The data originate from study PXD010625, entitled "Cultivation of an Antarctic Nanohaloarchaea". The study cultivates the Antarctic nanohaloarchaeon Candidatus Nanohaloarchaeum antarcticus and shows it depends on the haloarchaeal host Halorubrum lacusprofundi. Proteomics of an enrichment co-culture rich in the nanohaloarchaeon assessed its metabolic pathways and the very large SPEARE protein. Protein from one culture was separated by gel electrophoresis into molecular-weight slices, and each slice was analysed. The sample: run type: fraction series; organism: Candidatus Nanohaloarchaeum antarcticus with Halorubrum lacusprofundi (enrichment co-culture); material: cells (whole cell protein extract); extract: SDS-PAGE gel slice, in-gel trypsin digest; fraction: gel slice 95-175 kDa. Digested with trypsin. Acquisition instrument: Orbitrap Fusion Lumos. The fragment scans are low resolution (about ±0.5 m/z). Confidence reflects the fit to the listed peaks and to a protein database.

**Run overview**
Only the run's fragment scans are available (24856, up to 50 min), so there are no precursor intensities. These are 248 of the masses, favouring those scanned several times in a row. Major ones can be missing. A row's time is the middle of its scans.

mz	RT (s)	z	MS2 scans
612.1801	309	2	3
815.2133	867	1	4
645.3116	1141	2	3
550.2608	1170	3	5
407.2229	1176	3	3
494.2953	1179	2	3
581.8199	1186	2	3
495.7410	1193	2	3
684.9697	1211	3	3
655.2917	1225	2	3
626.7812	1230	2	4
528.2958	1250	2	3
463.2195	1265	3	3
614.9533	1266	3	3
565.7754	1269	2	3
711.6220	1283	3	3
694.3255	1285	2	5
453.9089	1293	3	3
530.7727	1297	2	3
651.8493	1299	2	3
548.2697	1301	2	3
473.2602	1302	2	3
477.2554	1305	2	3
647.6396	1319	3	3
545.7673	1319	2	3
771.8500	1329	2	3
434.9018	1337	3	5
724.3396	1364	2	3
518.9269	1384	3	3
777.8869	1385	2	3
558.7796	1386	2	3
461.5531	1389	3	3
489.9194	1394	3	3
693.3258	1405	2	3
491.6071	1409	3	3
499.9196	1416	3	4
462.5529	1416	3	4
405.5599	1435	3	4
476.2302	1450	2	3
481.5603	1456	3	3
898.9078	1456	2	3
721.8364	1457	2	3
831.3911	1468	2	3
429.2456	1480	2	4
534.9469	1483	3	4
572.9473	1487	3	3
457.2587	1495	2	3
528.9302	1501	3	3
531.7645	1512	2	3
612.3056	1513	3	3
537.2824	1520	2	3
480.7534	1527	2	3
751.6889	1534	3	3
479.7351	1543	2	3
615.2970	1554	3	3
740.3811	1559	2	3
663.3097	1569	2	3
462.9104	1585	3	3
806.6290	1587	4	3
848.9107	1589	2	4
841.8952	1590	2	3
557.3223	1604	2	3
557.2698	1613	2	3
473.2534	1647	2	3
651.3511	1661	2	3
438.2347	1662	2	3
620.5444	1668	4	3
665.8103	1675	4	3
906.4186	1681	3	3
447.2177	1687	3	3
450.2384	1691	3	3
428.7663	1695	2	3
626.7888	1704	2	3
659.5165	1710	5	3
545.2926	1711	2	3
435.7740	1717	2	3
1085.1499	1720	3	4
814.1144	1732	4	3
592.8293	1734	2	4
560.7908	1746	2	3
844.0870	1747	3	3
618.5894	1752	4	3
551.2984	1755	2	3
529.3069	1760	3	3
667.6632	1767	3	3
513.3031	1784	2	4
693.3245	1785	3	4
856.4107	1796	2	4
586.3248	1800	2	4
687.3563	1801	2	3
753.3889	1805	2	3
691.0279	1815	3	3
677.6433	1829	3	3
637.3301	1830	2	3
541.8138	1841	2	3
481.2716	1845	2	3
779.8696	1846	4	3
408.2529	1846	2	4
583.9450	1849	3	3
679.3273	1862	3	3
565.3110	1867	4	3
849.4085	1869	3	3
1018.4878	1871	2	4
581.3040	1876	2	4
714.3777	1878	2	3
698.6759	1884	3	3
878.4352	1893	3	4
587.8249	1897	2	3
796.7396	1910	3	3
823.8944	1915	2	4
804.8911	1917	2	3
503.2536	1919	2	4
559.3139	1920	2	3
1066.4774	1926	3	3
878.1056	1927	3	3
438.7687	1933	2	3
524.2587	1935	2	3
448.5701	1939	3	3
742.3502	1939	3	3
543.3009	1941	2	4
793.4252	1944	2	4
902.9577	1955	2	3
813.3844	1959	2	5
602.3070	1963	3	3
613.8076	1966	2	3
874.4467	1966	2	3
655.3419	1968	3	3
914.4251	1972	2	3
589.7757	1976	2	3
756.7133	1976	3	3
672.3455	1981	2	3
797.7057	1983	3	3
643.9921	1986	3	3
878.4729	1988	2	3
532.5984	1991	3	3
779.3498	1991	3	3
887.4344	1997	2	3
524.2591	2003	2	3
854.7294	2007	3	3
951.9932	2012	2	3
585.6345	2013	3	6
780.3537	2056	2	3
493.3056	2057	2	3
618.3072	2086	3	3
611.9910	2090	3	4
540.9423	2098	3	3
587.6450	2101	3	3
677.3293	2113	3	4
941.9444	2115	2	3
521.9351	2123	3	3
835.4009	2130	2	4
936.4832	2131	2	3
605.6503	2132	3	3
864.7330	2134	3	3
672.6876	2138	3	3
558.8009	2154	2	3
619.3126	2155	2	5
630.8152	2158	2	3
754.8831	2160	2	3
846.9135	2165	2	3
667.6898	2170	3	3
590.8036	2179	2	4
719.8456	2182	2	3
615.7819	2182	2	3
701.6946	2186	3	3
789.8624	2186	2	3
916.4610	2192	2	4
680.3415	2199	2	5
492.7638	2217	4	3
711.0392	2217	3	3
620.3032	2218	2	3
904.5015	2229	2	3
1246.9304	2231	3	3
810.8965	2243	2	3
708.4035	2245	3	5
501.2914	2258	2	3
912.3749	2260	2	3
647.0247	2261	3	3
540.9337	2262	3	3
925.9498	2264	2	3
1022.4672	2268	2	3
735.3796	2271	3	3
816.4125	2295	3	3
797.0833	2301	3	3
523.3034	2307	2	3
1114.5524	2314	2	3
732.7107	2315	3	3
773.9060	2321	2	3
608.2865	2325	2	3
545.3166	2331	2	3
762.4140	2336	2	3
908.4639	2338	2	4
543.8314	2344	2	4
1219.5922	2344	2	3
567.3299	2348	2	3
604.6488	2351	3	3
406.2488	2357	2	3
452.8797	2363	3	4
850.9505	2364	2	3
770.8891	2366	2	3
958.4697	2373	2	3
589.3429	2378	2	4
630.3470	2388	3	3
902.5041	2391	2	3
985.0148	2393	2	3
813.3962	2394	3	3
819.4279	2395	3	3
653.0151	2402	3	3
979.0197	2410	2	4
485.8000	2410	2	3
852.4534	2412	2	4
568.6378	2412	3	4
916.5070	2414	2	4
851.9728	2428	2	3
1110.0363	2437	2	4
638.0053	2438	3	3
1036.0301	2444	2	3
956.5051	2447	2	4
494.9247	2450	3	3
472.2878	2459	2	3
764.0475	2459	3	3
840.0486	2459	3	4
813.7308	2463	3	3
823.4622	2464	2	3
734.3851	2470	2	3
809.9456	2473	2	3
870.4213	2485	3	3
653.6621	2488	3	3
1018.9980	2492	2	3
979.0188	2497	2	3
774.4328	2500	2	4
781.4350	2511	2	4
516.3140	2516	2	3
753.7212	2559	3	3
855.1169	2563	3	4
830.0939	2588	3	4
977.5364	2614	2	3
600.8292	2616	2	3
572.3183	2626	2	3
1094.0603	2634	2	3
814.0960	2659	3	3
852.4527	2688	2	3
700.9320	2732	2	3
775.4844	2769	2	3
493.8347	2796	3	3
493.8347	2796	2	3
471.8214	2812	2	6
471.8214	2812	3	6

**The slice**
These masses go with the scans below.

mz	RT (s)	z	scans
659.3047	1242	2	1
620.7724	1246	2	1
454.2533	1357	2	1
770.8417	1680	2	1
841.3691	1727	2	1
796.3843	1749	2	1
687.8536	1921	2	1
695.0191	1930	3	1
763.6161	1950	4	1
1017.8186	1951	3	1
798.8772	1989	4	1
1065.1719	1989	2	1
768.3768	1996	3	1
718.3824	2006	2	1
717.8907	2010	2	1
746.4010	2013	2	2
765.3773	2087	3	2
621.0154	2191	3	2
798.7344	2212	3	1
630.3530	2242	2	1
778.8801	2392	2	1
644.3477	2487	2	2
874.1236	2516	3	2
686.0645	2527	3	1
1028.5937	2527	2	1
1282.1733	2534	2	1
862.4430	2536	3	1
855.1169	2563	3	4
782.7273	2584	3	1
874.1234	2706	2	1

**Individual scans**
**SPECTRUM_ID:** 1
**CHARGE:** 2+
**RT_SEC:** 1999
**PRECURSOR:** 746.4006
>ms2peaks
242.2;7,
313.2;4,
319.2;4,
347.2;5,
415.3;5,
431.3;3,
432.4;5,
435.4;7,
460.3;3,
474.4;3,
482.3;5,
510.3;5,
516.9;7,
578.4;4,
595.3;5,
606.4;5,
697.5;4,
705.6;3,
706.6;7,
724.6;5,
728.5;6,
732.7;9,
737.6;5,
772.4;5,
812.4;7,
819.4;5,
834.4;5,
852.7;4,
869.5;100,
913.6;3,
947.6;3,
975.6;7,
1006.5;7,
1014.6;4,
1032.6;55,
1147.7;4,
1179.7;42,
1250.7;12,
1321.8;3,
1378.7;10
Fragment ions:
mz,ion
242.2,b3
313.2,b4
432.4,a5
435.4,y7++
460.3,b5
516.9,y8++
595.3,a6
606.4,b6-NH3
737.6,precursor-H2O++
772.4,y6
869.5,y7
1014.6,y8-H2O
1032.6,y8
1179.7,y9
1250.7,y10
1321.8,y11
1378.7,y12
Candidate peptides: {"IGAAFYPD[+57.0215]QVVVR": "65%"}

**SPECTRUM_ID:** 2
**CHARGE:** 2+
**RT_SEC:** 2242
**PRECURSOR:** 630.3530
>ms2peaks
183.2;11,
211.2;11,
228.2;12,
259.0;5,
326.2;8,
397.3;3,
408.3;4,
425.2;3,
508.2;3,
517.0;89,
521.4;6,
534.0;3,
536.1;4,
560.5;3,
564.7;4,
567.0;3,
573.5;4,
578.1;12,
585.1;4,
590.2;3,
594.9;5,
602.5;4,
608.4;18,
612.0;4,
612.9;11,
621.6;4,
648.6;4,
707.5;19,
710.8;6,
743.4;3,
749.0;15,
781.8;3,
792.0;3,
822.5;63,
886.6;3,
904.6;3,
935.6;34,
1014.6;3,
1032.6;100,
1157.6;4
Fragment ions:
mz,ion
211.2,b2-NH3
228.2,b2
408.3,y4
517.0,y10++
521.4,y5
608.4,y6
621.6,precursor-H2O++
707.5,y7
822.5,y8
935.6,y9
1014.6,y10-H2O
1032.6,y10
Candidate peptides: {"LNPLDVSLGGFK": "99%"}

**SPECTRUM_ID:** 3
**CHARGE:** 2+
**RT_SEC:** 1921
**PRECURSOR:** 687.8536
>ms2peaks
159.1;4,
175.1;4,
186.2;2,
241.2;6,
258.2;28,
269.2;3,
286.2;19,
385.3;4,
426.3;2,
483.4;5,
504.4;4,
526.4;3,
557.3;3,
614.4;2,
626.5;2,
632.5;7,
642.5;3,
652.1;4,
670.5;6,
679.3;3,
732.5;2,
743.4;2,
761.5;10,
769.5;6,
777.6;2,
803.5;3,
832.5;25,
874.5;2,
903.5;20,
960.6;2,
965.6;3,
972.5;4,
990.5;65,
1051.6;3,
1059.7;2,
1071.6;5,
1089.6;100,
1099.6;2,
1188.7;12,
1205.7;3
Fragment ions:
mz,ion
175.1,y1
258.2,a2
269.2,b2-NH3
286.2,b2
385.3,b3
632.5,y5
761.5,y6
832.5,y7
903.5,y8
972.5,y9-H2O
990.5,y9
1071.6,y10-H2O
1089.6,y10
1188.7,y11
Candidate peptides: {"WVVSAAEATLD[+57.0215]R": "50%", "WVVSAAE[+57.0215]ATLDR": "20%"}
These differ only in where the modification sits.

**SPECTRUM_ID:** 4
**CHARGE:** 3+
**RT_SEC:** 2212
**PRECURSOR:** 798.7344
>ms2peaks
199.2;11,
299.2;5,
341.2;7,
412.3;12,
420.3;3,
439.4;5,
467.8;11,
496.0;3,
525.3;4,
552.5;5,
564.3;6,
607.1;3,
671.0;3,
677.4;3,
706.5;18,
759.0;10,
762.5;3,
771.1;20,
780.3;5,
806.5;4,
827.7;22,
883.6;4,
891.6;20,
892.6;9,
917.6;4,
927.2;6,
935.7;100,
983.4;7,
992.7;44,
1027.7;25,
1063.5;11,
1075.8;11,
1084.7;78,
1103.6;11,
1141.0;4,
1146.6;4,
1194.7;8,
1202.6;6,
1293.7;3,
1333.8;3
Fragment ions:
mz,ion
199.2,a2
341.2,b3
412.3,b4
420.3,y4
439.4,y8++
467.8,y9++
525.3,b5
607.1,y11++
671.0,y12++
706.5,y13++
771.1,y14++
827.7,y15++
917.6,y9-NH3
935.7,y17++
983.4,b9
1027.7,y19++
1075.8,y20-H2O++ or y20-NH3++
1084.7,y20++
1141.0,y21++
Candidate peptides: {"LINALSELEAQYDGSVRDTSGR": "99%"}

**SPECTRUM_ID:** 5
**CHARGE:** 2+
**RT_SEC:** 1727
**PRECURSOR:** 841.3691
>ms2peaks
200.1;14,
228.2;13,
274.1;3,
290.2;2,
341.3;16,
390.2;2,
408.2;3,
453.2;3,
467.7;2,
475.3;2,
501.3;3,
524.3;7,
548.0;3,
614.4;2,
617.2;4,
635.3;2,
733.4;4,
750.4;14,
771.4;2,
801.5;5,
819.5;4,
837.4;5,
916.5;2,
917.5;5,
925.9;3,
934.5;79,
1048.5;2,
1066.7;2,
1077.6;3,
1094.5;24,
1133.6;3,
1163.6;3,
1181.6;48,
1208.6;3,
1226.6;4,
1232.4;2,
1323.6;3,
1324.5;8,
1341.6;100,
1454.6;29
Fragment ions:
mz,ion
200.1,a2
228.2,b2
290.2,y2
341.3,b3
453.2,y3
467.7,y8++
501.3,b4
524.3,y4
635.3,y5-H2O
733.4,y6-NH3
750.4,y6
819.5,y7-H2O
837.4,y7
916.5,y8-H2O
917.5,y8-NH3
934.5,y8
1077.6,y9-NH3
1094.5,y9
1163.6,y10-H2O
1181.6,y10
1323.6,y11-H2O
1324.5,y11-NH3
1341.6,y11
1454.6,y12
Candidate peptides: {"NLIC[+57.0215]SC[+57.0215]PSPEAYRD": "99%"}

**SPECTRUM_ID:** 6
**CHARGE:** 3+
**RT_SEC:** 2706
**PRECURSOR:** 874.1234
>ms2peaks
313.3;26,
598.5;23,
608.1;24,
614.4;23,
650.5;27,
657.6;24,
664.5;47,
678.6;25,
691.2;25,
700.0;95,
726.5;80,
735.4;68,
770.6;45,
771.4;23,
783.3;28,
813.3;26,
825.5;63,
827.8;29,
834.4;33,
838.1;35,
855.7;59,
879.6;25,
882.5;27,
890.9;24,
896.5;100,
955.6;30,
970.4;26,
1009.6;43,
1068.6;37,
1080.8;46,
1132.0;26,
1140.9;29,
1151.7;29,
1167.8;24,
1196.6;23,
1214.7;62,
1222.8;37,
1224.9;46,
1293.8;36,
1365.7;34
Fragment ions:
mz,ion
598.5,y6
608.1,b11++
614.4,b6
691.2,b13-H2O++
700.0,b13++
726.5,y8
735.4,b14++
825.5,y9
879.6,y10-NH3
890.9,y19++
896.5,y10
970.4,b9
1009.6,y11
1068.6,y22++
1080.8,y12
1151.7,y13
1196.6,b11-H2O
1214.7,b11
1222.8,y14
1293.8,y15
Candidate peptides: {"[+57.0215]-LGGISEQVEDEIAAAALAVGASHAGVK": "45%", "LGGISE[+57.0215]QVEDEIAAAALAVGASHAGVK": "15%"}
These differ only in where the modification sits.

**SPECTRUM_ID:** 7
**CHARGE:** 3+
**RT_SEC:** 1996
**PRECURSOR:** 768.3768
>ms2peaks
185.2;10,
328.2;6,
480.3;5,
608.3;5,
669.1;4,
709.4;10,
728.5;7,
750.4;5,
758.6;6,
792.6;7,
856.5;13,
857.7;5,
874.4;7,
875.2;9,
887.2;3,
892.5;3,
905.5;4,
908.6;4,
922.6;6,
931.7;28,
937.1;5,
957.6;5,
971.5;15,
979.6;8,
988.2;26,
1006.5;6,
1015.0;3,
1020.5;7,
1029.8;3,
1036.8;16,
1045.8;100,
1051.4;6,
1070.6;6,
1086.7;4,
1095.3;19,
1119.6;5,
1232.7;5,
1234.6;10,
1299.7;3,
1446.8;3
Fragment ions:
mz,ion
185.2,a2
328.2,b3
480.3,y4
608.3,y5
709.4,y6
728.5,y12++
856.5,y7
857.7,y7 13C
874.4,y14++
922.6,y15-H2O++
931.7,y15++ or b16-H2O++
971.5,y8
988.2,y16++
1036.8,y17-H2O++
1045.8,y17++
1070.6,y9
1095.3,y18++
1232.7,b10
1299.7,y11
1446.8,b12
Candidate peptides: {"LVDLNYERNDVDFTQGTFR as its M+1 isotope": "99%"}

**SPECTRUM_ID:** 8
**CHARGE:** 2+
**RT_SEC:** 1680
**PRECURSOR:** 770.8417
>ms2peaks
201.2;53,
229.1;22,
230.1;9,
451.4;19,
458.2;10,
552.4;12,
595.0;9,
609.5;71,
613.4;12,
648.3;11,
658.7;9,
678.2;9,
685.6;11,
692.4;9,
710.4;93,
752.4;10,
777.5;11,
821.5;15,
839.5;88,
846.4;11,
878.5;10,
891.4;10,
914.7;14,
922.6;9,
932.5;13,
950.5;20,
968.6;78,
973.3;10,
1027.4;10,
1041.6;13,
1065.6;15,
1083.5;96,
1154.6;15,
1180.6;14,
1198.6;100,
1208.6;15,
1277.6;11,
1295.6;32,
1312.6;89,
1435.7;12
Fragment ions:
mz,ion
201.2,a2
229.1,b2
451.4,y3
458.2,b4
552.4,y4
609.5,y5
692.4,y6-H2O
710.4,y6
821.5,y7-H2O
839.5,y7
932.5,b8
950.5,y8-H2O
968.6,y8
1065.6,y9-H2O
1083.5,y9
1180.6,y10-H2O
1198.6,y10
1295.6,y11-NH3
1312.6,y11
Candidate peptides: {"DLNDDEETGTYIR": "99%"}

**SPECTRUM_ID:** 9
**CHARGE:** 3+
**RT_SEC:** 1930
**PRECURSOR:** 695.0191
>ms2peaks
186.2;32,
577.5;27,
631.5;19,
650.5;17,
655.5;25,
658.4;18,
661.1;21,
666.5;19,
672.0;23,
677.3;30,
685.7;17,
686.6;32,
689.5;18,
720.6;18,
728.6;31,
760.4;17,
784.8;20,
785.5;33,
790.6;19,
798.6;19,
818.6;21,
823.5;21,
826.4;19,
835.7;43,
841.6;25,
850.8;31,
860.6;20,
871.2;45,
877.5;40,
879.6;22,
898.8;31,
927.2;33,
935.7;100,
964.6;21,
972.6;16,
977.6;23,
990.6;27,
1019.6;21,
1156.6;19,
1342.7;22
Fragment ions:
mz,ion
186.2,a2
577.5,y5
631.5,y6-NH3
672.0,y13++
689.5,precursor-H2O+++
728.6,y14++
784.8,y15++
798.6,b8
835.7,y16++
871.2,y17++
935.7,y18++
1019.6,y10
1156.6,y11
1342.7,y13
Candidate peptides: {"NVEATILGEHGDAQAPVFSK": "99%"}

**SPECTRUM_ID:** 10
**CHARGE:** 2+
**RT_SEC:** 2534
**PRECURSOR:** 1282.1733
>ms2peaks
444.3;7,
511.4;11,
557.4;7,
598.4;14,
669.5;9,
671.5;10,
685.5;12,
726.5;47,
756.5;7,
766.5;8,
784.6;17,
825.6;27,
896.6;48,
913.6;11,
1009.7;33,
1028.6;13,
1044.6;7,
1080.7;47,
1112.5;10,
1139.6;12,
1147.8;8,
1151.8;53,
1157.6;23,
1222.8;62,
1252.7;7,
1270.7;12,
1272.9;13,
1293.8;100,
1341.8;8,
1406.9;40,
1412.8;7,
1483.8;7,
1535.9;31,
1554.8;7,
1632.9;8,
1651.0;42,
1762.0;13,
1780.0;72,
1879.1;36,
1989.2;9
Fragment ions:
mz,ion
511.4,y5
557.4,b6
598.4,y6
669.5,y7
685.5,b7
726.5,y8
756.5,a8
766.5,b8-H2O
784.6,b8
825.6,y9
896.6,y10
913.6,b9
1009.7,y11
1028.6,b10
1080.7,y12
1112.5,y23++
1139.6,b11-H2O
1151.8,y13
1157.6,b11
1222.8,y14
1252.7,b12-H2O
1270.7,b12
1272.9,precursor-H2O++
1293.8,y15
1341.8,b13
1406.9,y16
1412.8,b14
1483.8,b15
1535.9,y17
1554.8,b16
1632.9,y18-H2O
1651.0,y18
1762.0,y19-H2O
1780.0,y19
1879.1,y20
1989.2,y21-H2O
Candidate peptides: {"LGGISEQVEDEIAAAALAVGASHAGVK": "99%"}

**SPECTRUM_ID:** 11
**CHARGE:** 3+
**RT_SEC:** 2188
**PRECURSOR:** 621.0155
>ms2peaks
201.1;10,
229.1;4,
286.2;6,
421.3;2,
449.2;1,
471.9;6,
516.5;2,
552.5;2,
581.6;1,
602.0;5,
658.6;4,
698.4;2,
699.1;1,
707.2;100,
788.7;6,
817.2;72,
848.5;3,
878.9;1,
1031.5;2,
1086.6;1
Fragment ions:
mz,ion
201.1,a2
229.1,b2
286.2,b3
421.3,a4
449.2,b4
471.9,y13+++
602.0,y11++
658.6,y12++
707.2,y13++
788.7,y14++
817.2,y15++
848.5,y8
Candidate peptides: {"DIGYPLVVRPSYVLGGR": "99%"}

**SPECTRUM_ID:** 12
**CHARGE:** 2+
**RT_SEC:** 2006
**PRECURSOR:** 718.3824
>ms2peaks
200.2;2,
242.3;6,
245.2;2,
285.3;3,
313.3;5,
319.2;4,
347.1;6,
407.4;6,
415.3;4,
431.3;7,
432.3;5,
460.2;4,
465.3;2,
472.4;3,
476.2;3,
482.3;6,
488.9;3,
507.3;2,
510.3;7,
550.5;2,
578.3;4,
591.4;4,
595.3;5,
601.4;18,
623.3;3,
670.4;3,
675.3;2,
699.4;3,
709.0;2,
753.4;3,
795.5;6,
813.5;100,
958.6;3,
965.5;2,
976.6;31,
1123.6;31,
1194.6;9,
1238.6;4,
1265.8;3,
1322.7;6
Fragment ions:
mz,ion
242.3,b3
285.3,a4
313.3,b4
407.4,y7++
460.2,b5
472.4,y4
488.9,y8++
595.3,a6
601.4,y5
623.3,b6
699.4,y6-NH3
795.5,y7-H2O
813.5,y7
958.6,y8-H2O
976.6,y8
1123.6,y9
1194.6,y10
1265.8,y11
1322.7,y12
Candidate peptides: {"IGAAFYPDQ[+0.9840]VVVR": "98%"}

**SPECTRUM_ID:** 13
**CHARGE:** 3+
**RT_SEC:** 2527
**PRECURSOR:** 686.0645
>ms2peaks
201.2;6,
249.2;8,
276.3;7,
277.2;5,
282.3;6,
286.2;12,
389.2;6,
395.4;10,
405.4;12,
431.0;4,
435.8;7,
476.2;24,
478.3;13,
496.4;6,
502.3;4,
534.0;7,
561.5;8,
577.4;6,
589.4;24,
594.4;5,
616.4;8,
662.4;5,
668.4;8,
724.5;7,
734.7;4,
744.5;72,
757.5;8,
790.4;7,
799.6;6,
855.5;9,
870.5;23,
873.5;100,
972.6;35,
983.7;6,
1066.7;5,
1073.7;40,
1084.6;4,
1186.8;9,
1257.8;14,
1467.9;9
Fragment ions:
mz,ion
249.2,a2
276.3,y2
389.2,y3
405.4,b3
435.8,b8++
476.2,b4
502.3,y4
534.0,b10-H2O++
589.4,b5
616.4,y5
668.4,b6-H2O
734.7,y14++
744.5,y7
799.6,b7
855.5,y8-H2O
870.5,b8
873.5,y8
972.6,y9
983.7,b9
1066.7,b10-H2O
1073.7,y10
1084.6,b10
1186.8,y11
1257.8,y12
1467.9,y14
Candidate peptides: {"IYQAIPIAITVEGANILTR": "99%"}

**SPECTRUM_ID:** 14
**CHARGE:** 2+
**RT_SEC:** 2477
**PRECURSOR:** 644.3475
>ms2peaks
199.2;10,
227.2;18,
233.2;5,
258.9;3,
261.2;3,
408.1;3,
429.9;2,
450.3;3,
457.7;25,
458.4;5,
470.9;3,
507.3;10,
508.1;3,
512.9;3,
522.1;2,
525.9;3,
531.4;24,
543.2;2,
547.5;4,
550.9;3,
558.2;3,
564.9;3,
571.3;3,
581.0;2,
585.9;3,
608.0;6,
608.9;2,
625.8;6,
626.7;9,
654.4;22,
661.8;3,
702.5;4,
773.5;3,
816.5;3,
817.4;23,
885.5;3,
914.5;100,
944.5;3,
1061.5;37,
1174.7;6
Fragment ions:
mz,ion
199.2,a2
227.2,b2
450.3,y4
457.7,y8++
507.3,y5
508.1,y5 13C
531.4,y9++
654.4,y6
817.4,y7
914.5,y8
1061.5,y9
1174.7,y10
Candidate peptides: {"ILFPYFGGFAR": "99%"}

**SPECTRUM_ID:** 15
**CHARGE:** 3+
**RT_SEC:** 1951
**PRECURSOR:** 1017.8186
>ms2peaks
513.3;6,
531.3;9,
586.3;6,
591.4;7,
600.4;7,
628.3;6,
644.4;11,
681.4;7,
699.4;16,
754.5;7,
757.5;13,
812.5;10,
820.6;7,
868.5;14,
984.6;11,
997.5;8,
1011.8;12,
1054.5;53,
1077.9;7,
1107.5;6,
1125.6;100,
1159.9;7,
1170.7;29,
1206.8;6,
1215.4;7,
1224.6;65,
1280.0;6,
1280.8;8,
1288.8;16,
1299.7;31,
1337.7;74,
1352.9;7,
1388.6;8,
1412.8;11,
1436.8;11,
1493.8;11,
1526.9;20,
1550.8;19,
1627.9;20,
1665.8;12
Fragment ions:
mz,ion
513.3,y5-H2O
531.3,y5
628.3,b16+++
644.4,y6
754.5,b13-H2O++
757.5,y7
820.6,b14++
984.6,y9
1159.9,y21++
1170.7,y11
1224.6,y22++
1288.8,y23++
1299.7,y12
1352.9,y24++
1388.6,y25++
1412.8,y13
1526.9,y14
1627.9,y15
Candidate peptides: {"EFAKEEYGGFEHTNIEGENLLIQGGNR": "99%"}

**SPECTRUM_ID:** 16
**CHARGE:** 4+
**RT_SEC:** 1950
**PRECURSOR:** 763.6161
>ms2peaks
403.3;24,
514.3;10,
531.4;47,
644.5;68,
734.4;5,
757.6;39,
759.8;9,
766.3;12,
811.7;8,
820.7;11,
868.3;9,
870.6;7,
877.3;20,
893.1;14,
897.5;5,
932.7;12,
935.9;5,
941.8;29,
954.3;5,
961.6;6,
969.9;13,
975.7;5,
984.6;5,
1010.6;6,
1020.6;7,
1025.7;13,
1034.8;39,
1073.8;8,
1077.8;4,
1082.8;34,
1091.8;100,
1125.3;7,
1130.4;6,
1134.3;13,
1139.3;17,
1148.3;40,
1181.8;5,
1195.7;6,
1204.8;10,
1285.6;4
The same neutral mass as scan 15, at another charge and at about the same time. The peaks in common include scan 15's b14++, y5, y6, y7 and y9.
Fragment ions:
mz,ion
403.3,y4
514.3,y5-NH3
531.4,y5
644.5,y6
734.4,b6
757.6,y7
811.7,b14-H2O++
820.7,b14++
868.3,b15-H2O++
870.6,y8
877.3,b15++
897.5,b7
932.7,b16-H2O++
941.8,b16++
969.9,b17++
984.6,y9
1025.7,b18-H2O++
1034.8,b18++
1082.8,b19-H2O++
1091.8,b19++
1139.3,b20-H2O++
1148.3,b20++
1195.7,b21-H2O++
1204.8,b21++
Candidate peptides: {"EFAKEEYGGFEHTNIEGENLLIQGGNR": "99%"}

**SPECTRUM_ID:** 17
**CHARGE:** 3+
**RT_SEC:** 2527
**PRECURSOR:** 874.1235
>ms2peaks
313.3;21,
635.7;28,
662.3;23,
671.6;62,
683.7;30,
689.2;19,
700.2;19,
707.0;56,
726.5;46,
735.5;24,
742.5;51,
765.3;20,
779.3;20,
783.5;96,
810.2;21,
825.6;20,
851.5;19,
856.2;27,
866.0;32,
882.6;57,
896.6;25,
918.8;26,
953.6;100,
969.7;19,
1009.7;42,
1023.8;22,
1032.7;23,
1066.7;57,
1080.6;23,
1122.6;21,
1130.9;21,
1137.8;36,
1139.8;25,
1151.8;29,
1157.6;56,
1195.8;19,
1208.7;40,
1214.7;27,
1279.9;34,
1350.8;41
Fragment ions:
mz,ion
313.3,a4
662.3,b13-H2O++
671.6,b13++
707.0,b14++
726.5,y7
742.5,b15++
783.5,y8
825.6,b17-H2O++
882.6,y9
953.6,y10
1023.8,y21-H2O++
1032.7,y21++
1066.7,y11
1137.8,y12
1157.6,b11
1208.7,y13
1279.9,y14
1350.8,y15
Candidate peptides: {"LGGISEQVEDEIAAAALAVGASH[+57.0215]AGVK": "35%"}

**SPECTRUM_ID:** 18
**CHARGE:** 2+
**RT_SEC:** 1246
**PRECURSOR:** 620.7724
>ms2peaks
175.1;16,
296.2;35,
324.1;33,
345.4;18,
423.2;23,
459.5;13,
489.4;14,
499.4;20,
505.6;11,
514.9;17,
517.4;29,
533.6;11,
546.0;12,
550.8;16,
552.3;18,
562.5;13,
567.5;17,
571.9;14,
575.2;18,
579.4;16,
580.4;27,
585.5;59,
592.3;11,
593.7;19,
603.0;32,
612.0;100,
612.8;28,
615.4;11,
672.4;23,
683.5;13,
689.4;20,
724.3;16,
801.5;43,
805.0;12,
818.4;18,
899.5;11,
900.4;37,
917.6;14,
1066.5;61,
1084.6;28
Fragment ions:
mz,ion
175.1,y1
296.2,a2
324.1,b2
345.4,y6++
423.2,b3
459.5,y8++
499.4,y4-H2O
517.4,y4
552.3,b4
612.0,precursor-H2O++
615.4,y5-NH3
672.4,y6-NH3
689.4,y6
724.3,b6
818.4,y7
899.5,y8-H2O
900.4,y8-NH3
1066.5,b9
Candidate peptides: {"C[+57.0215]YVEGDARDR": "99%"}

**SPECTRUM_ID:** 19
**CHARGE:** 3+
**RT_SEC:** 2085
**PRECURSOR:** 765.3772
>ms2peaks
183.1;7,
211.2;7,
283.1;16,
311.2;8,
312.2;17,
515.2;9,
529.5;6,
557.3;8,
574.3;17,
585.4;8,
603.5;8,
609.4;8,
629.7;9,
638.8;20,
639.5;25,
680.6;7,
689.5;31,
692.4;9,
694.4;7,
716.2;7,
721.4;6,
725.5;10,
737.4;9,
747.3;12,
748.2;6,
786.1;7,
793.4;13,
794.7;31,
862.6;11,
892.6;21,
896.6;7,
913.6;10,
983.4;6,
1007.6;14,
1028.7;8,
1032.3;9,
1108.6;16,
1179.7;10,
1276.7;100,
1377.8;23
Fragment ions: no ion series assigned
Candidate peptides: no peptide assigned

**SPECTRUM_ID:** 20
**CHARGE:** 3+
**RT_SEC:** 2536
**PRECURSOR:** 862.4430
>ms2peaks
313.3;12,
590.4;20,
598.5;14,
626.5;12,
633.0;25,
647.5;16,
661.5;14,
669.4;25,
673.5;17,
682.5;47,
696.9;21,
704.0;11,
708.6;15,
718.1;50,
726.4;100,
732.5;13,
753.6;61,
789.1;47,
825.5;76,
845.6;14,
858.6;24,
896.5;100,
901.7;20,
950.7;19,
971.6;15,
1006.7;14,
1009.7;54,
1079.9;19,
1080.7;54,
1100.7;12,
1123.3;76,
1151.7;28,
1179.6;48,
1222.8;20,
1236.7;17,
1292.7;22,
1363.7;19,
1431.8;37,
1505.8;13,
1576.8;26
Against scan 10, this peptide measures about 21.98 Da heavier. The peaks in common include scan 10's y7, y8, y9, y10, y11, y12, y13 and y14. Shifted by that mass, divided by the ion's charge: that scan's b12 to 1292.7, b13 to 1363.7, b15 to 1505.8, b16 to 1576.8, y23++ to 1123.3.
Fragment ions:
mz,ion
313.3,a4
590.4,b11++
598.5,y6
647.5,y15++
669.4,y7
673.5,b13-H2O++
682.5,b13++
704.0,y16++
718.1,b14++
726.4,y8
753.6,b15++
789.1,b16++
825.5,y9
845.6,b17++
896.5,y10
901.7,y19++
1009.7,y11
1079.9,y22++
1080.7,y12
1123.3,y23++
1151.7,y13
1179.6,b11 or y24++
1222.8,y14
1236.7,y26++
1292.7,b12
1363.7,b13
1505.8,b15
1576.8,b16
Candidate peptides: {"LGGISEQVEDEIAAAALAVGASHAGVK plus a sodium ion in place of a proton (+21.982 Da), site not determined": "90%"}

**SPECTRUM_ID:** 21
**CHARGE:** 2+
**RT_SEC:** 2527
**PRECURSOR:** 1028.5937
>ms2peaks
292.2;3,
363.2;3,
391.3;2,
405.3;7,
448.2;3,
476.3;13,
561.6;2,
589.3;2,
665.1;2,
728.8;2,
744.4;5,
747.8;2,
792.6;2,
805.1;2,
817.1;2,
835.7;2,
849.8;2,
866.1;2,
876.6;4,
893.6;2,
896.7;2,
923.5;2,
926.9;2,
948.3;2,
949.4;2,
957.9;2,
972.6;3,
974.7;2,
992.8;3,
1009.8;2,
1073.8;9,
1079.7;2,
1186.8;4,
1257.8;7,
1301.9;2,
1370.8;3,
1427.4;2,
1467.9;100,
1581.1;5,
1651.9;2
The same neutral mass as scan 13, in a different charge state and at about the same time. Recurring here: scan 13's b4, b5, y7, y9, y10, y11, y12 and y14.
Fragment ions:
mz,ion
405.3,b3
448.2,a4
476.3,b4
589.3,b5
744.4,y7
972.6,y9
1073.8,y10
1186.8,y11
1257.8,y12
1370.8,y13
1467.9,y14
1581.1,y15
1651.9,y16
Candidate peptides: {"IYQAIPIAITVEGANILTR": "99%"}

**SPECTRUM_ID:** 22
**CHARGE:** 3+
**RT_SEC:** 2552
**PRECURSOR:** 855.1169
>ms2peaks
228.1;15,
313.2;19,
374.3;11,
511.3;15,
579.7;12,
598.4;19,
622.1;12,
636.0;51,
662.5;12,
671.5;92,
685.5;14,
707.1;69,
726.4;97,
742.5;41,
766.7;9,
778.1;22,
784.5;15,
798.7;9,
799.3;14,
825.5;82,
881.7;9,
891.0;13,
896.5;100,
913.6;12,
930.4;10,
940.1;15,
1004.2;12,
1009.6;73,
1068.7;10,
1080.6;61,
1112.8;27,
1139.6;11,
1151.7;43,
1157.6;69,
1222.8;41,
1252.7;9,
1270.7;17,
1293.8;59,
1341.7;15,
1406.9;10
The same neutral mass as scan 10, in a different charge state and at about the same time. The peaks in common include scan 10's y9, y10, y11, y12, y13, y14, y15 and y16.
Fragment ions:
mz,ion
228.1,b3
313.2,a4
374.3,y4
511.3,y5
598.4,y6
636.0,b12++
662.5,b13-H2O++
671.5,b13++
685.5,b7
707.1,b14++
726.4,y8
742.5,b15++
778.1,b16++
784.5,b8
798.7,y25+++
825.5,y9
881.7,y19-H2O++
891.0,y19++
896.5,y10
913.6,b9
940.1,y20++
1004.2,y21++
1009.6,y11
1068.7,y22++
1080.6,y12
1139.6,b11-H2O
1151.7,y13
1157.6,b11
1222.8,y14
1252.7,b12-H2O
1270.7,b12
1293.8,y15
1341.7,b13
1406.9,y16
Candidate peptides: {"LGGISEQVEDEIAAAALAVGASHAGVK": "99%"}

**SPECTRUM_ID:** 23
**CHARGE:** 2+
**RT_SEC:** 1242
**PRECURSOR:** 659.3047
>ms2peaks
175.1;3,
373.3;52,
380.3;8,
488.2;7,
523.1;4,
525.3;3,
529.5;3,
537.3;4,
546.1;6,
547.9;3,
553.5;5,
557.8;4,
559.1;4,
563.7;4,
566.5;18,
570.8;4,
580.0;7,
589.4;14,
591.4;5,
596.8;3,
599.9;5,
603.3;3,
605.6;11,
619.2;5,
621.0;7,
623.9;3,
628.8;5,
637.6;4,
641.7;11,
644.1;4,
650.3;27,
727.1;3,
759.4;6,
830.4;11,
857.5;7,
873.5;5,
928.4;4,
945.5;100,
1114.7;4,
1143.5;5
Fragment ions:
mz,ion
175.1,y1
373.3,y3
380.3,y6++
488.2,y4
566.5,y10++
603.3,y5
650.3,precursor-H2O++
759.4,y6
830.4,b8
928.4,b9-NH3
945.5,b9
1143.5,b11
Candidate peptides: {"GESGIDRDDPTR": "99%"}

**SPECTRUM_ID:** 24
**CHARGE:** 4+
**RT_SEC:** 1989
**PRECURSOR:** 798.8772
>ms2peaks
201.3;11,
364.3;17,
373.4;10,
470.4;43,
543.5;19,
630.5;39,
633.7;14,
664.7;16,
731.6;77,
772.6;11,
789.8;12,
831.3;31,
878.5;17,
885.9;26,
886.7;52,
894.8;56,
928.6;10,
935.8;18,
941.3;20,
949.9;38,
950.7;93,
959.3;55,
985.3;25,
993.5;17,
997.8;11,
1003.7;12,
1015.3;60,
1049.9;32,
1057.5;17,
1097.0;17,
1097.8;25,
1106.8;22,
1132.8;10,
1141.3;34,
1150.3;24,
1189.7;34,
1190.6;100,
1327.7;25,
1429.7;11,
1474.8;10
Fragment ions:
mz,ion
373.4,y3
543.5,y5
630.5,y6
731.6,y7
894.8,y8
935.8,b17++
985.3,b18++
1049.9,b19++
1057.5,b9
1097.8,b20-H2O++
1106.8,b20++
1141.3,b21-H2O++
1150.3,b21++
Candidate peptides: {"TLSHYEPNDLSAEAHGFVENSYTSGLTPR": "90%"}

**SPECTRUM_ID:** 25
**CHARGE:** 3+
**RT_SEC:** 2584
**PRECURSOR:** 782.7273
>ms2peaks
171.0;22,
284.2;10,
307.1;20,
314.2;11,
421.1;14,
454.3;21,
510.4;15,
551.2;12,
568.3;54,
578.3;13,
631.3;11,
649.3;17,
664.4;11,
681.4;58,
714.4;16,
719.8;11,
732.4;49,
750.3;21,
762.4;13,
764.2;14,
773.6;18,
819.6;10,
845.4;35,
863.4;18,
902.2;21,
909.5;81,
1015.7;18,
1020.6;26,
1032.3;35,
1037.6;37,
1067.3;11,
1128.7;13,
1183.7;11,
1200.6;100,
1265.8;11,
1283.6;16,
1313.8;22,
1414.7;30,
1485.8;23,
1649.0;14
Fragment ions:
mz,ion
284.2,b3
307.1,y2
454.3,y3
510.4,b5
568.3,y4
664.4,y5-NH3
681.4,y5
719.8,b13++
762.4,y6-H2O
909.5,y7
1020.6,b18++ or y8-NH3
1032.3,y17++
1037.6,y8
1128.7,b11-H2O
1183.7,y9-NH3
1200.6,y9
1313.8,y10
1414.7,y11
1485.8,y12
1649.0,y13
Candidate peptides: {"AVIPESTYATIYQEVINFC[+57.0215]K": "99%"}

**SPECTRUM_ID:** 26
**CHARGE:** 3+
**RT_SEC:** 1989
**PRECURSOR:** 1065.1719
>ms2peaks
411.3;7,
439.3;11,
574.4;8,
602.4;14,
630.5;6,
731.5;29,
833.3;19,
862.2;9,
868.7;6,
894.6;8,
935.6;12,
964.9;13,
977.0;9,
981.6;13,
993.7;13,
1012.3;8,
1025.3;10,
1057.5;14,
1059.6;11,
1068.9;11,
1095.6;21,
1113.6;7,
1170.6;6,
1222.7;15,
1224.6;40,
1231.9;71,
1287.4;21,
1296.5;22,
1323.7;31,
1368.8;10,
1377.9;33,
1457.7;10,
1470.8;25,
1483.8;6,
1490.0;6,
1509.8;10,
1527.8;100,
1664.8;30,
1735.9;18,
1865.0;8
Fragment ions:
mz,ion
411.3,a4
439.3,b4
574.4,a5
602.4,b5
630.5,y6
731.5,y7
833.3,y15++ or b15++
862.2,b16++
868.7,y16++
894.6,y8
935.6,b17++
964.9,y26+++
981.6,y9
993.7,y27+++
1012.3,y19++
1057.5,b9
1068.9,y20++
1095.6,y10
1170.6,b10
1222.7,b22-H2O++ or y23-H2O++
1224.6,y11
1231.9,y23++ or b22++
1296.5,y24++
1323.7,y12
1368.8,y25-H2O++
1377.9,y25++
1457.7,b13
1470.8,y13
1490.0,y27++
1509.8,b28++ or y14-H2O
1527.8,y14
1664.8,y15
1735.9,y16
1865.0,y17
Candidate peptides: {"TLSHYEPNDLSAEAHGFVENSYTSGLTPR as its M+1 isotope": "99%"}

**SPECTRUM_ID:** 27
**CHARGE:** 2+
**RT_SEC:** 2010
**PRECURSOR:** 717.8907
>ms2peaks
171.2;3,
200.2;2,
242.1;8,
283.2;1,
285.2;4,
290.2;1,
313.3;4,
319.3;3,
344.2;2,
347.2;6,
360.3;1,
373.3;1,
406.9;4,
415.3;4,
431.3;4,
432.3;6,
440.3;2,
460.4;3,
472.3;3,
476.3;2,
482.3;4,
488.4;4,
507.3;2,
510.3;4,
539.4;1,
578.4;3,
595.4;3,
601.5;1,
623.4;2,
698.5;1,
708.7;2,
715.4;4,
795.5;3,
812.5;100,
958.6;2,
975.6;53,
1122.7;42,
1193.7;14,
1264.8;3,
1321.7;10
Relative to scan 12, the neutral mass is about 0.98 Da lighter. The peaks in common include scan 12's b3, b4, b5, b6, y4, y7++ and y8++.
Fragment ions:
mz,ion
171.2,b2
242.1,b3
285.2,a4
313.3,b4
373.3,y3
406.9,y7++
432.3,a5
460.4,b5
472.3,y4
488.4,y8++
595.4,a6
623.4,b6
715.4,y6
795.5,y7-NH3
812.5,y7
975.6,y8
1122.7,y9
1193.7,y10
1264.8,y11
1321.7,y12
Candidate peptides: {"IGAAFYPDQVVVR": "99%"}

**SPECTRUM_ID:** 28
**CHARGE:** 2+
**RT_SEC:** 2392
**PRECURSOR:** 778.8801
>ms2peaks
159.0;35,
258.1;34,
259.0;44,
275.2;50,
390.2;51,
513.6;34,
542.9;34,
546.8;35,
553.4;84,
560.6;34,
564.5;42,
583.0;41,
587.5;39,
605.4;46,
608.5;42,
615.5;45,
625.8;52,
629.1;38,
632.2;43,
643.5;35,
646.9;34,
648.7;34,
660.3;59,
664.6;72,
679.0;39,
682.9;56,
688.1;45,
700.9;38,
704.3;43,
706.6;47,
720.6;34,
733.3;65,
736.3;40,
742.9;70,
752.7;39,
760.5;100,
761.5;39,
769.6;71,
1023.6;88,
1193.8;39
Fragment ions: no ion series assigned
Candidate peptides: unknown

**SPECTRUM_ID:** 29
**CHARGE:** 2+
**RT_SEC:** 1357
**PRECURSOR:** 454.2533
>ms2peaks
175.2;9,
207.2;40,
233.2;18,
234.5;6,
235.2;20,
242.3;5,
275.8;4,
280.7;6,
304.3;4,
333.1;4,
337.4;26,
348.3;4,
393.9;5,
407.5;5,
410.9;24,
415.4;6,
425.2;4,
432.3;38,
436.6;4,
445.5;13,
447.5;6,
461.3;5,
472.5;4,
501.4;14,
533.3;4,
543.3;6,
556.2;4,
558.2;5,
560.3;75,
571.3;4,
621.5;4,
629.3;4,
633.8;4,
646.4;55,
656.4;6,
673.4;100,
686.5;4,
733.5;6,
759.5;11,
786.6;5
Fragment ions:
mz,ion
175.2,y1
207.2,a2
235.2,b2
280.7,y4++
304.3,y2
337.4,y5++
348.3,b3
410.9,y6++
432.3,y3
445.5,precursor-H2O++
543.3,y4-NH3
560.3,y4
656.4,y5-NH3
673.4,y5
733.5,b6
Candidate peptides: {"SFLKQER": "95%"}

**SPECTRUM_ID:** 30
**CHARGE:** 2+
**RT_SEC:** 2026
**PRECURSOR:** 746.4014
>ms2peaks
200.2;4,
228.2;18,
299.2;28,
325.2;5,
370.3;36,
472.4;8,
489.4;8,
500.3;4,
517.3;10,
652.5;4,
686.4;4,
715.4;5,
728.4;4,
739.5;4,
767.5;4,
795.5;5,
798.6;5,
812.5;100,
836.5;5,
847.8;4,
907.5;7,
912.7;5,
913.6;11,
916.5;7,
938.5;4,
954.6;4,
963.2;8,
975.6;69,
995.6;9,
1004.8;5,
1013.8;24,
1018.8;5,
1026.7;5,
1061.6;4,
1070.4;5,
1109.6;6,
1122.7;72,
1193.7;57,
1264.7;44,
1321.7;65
Against scan 27, this peptide measures about 57.02 Da heavier. The peaks in common include scan 27's y4, y6, y7, y8, y9, y10, y11 and y12. Shifted by that mass: that scan's b2 to 228.2, b3 to 299.2, b4 to 370.3, b5 to 517.3.
Fragment ions:
mz,ion
200.2,a2
228.2,b2
299.2,b3
370.3,b4
472.4,y4
489.4,a5
500.3,b5-NH3
517.3,b5
715.4,y6
795.5,y7-NH3
812.5,y7
975.6,y8
1122.7,y9
1193.7,y10
1264.7,y11
1321.7,y12
Candidate peptides: {"[+57.0215]-IGAAFYPDQVVVR": "85%"}

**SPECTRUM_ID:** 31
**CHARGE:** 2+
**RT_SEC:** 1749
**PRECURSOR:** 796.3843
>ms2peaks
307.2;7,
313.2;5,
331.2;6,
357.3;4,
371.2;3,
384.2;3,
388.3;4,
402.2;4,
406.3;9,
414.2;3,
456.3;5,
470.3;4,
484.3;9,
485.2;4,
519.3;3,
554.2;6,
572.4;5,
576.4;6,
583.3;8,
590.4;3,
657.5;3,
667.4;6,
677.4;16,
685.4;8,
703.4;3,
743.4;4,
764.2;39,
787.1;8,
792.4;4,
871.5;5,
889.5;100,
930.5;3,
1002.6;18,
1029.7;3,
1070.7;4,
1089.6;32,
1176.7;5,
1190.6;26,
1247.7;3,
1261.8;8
Fragment ions:
mz,ion
307.2,y2
313.2,b4-H2O
331.2,b4
384.2,b5-H2O
388.3,y3-H2O
402.2,b5
406.3,y3
519.3,y4
572.4,b7-H2O
576.4,y5
590.4,b7
677.4,y6
685.4,b8-H2O
703.4,b8
792.4,y7
871.5,y8-H2O
889.5,y8
1002.6,y9
1089.6,y10
1190.6,y11
1261.8,y12
Candidate peptides: {"AGSDATSLPDTGIVC[+57.0215]K": "99%"}

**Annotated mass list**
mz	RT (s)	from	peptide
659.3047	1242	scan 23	GESGIDRDDPTR
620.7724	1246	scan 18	C[+57.0215]YVEGDARDR
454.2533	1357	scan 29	SFLKQER
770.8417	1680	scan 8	DLNDDEETGTYIR
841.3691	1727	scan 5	NLIC[+57.0215]SC[+57.0215]PSPEAYRD
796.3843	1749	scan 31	AGSDATSLPDTGIVC[+57.0215]K
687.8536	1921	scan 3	WVVSAAEATLD[+57.0215]R (uncertain)
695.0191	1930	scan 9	NVEATILGEHGDAQAPVFSK
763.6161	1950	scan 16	EFAKEEYGGFEHTNIEGENLLIQGGNR
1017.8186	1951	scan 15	EFAKEEYGGFEHTNIEGENLLIQGGNR
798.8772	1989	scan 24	TLSHYEPNDLSAEAHGFVENSYTSGLTPR
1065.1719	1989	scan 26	TLSHYEPNDLSAEAHGFVENSYTSGLTPR as its M+1 isotope
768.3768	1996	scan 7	LVDLNYERNDVDFTQGTFR as its M+1 isotope
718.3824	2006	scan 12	IGAAFYPDQ[+0.9840]VVVR
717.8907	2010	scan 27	IGAAFYPDQVVVR
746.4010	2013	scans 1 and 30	[+57.0215]-IGAAFYPDQVVVR
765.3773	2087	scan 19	unlabelled
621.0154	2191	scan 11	DIGYPLVVRPSYVLGGR
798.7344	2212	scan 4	LINALSELEAQYDGSVRDTSGR
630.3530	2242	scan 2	LNPLDVSLGGFK
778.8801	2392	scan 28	unlabelled
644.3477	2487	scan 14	ILFPYFGGFAR
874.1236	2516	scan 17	LGGISEQVEDEIAAAALAVGASH[+57.0215]AGVK (only a guess)
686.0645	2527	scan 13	IYQAIPIAITVEGANILTR
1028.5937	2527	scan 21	IYQAIPIAITVEGANILTR
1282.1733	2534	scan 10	LGGISEQVEDEIAAAALAVGASHAGVK
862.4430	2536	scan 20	LGGISEQVEDEIAAAALAVGASHAGVK plus a sodium ion in place of a proton (+21.982 Da), site not determined
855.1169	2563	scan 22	LGGISEQVEDEIAAAALAVGASHAGVK
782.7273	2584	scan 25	AVIPESTYATIYQEVINFC[+57.0215]K
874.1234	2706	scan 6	[+57.0215]-LGGISEQVEDEIAAAALAVGASHAGVK (only a guess)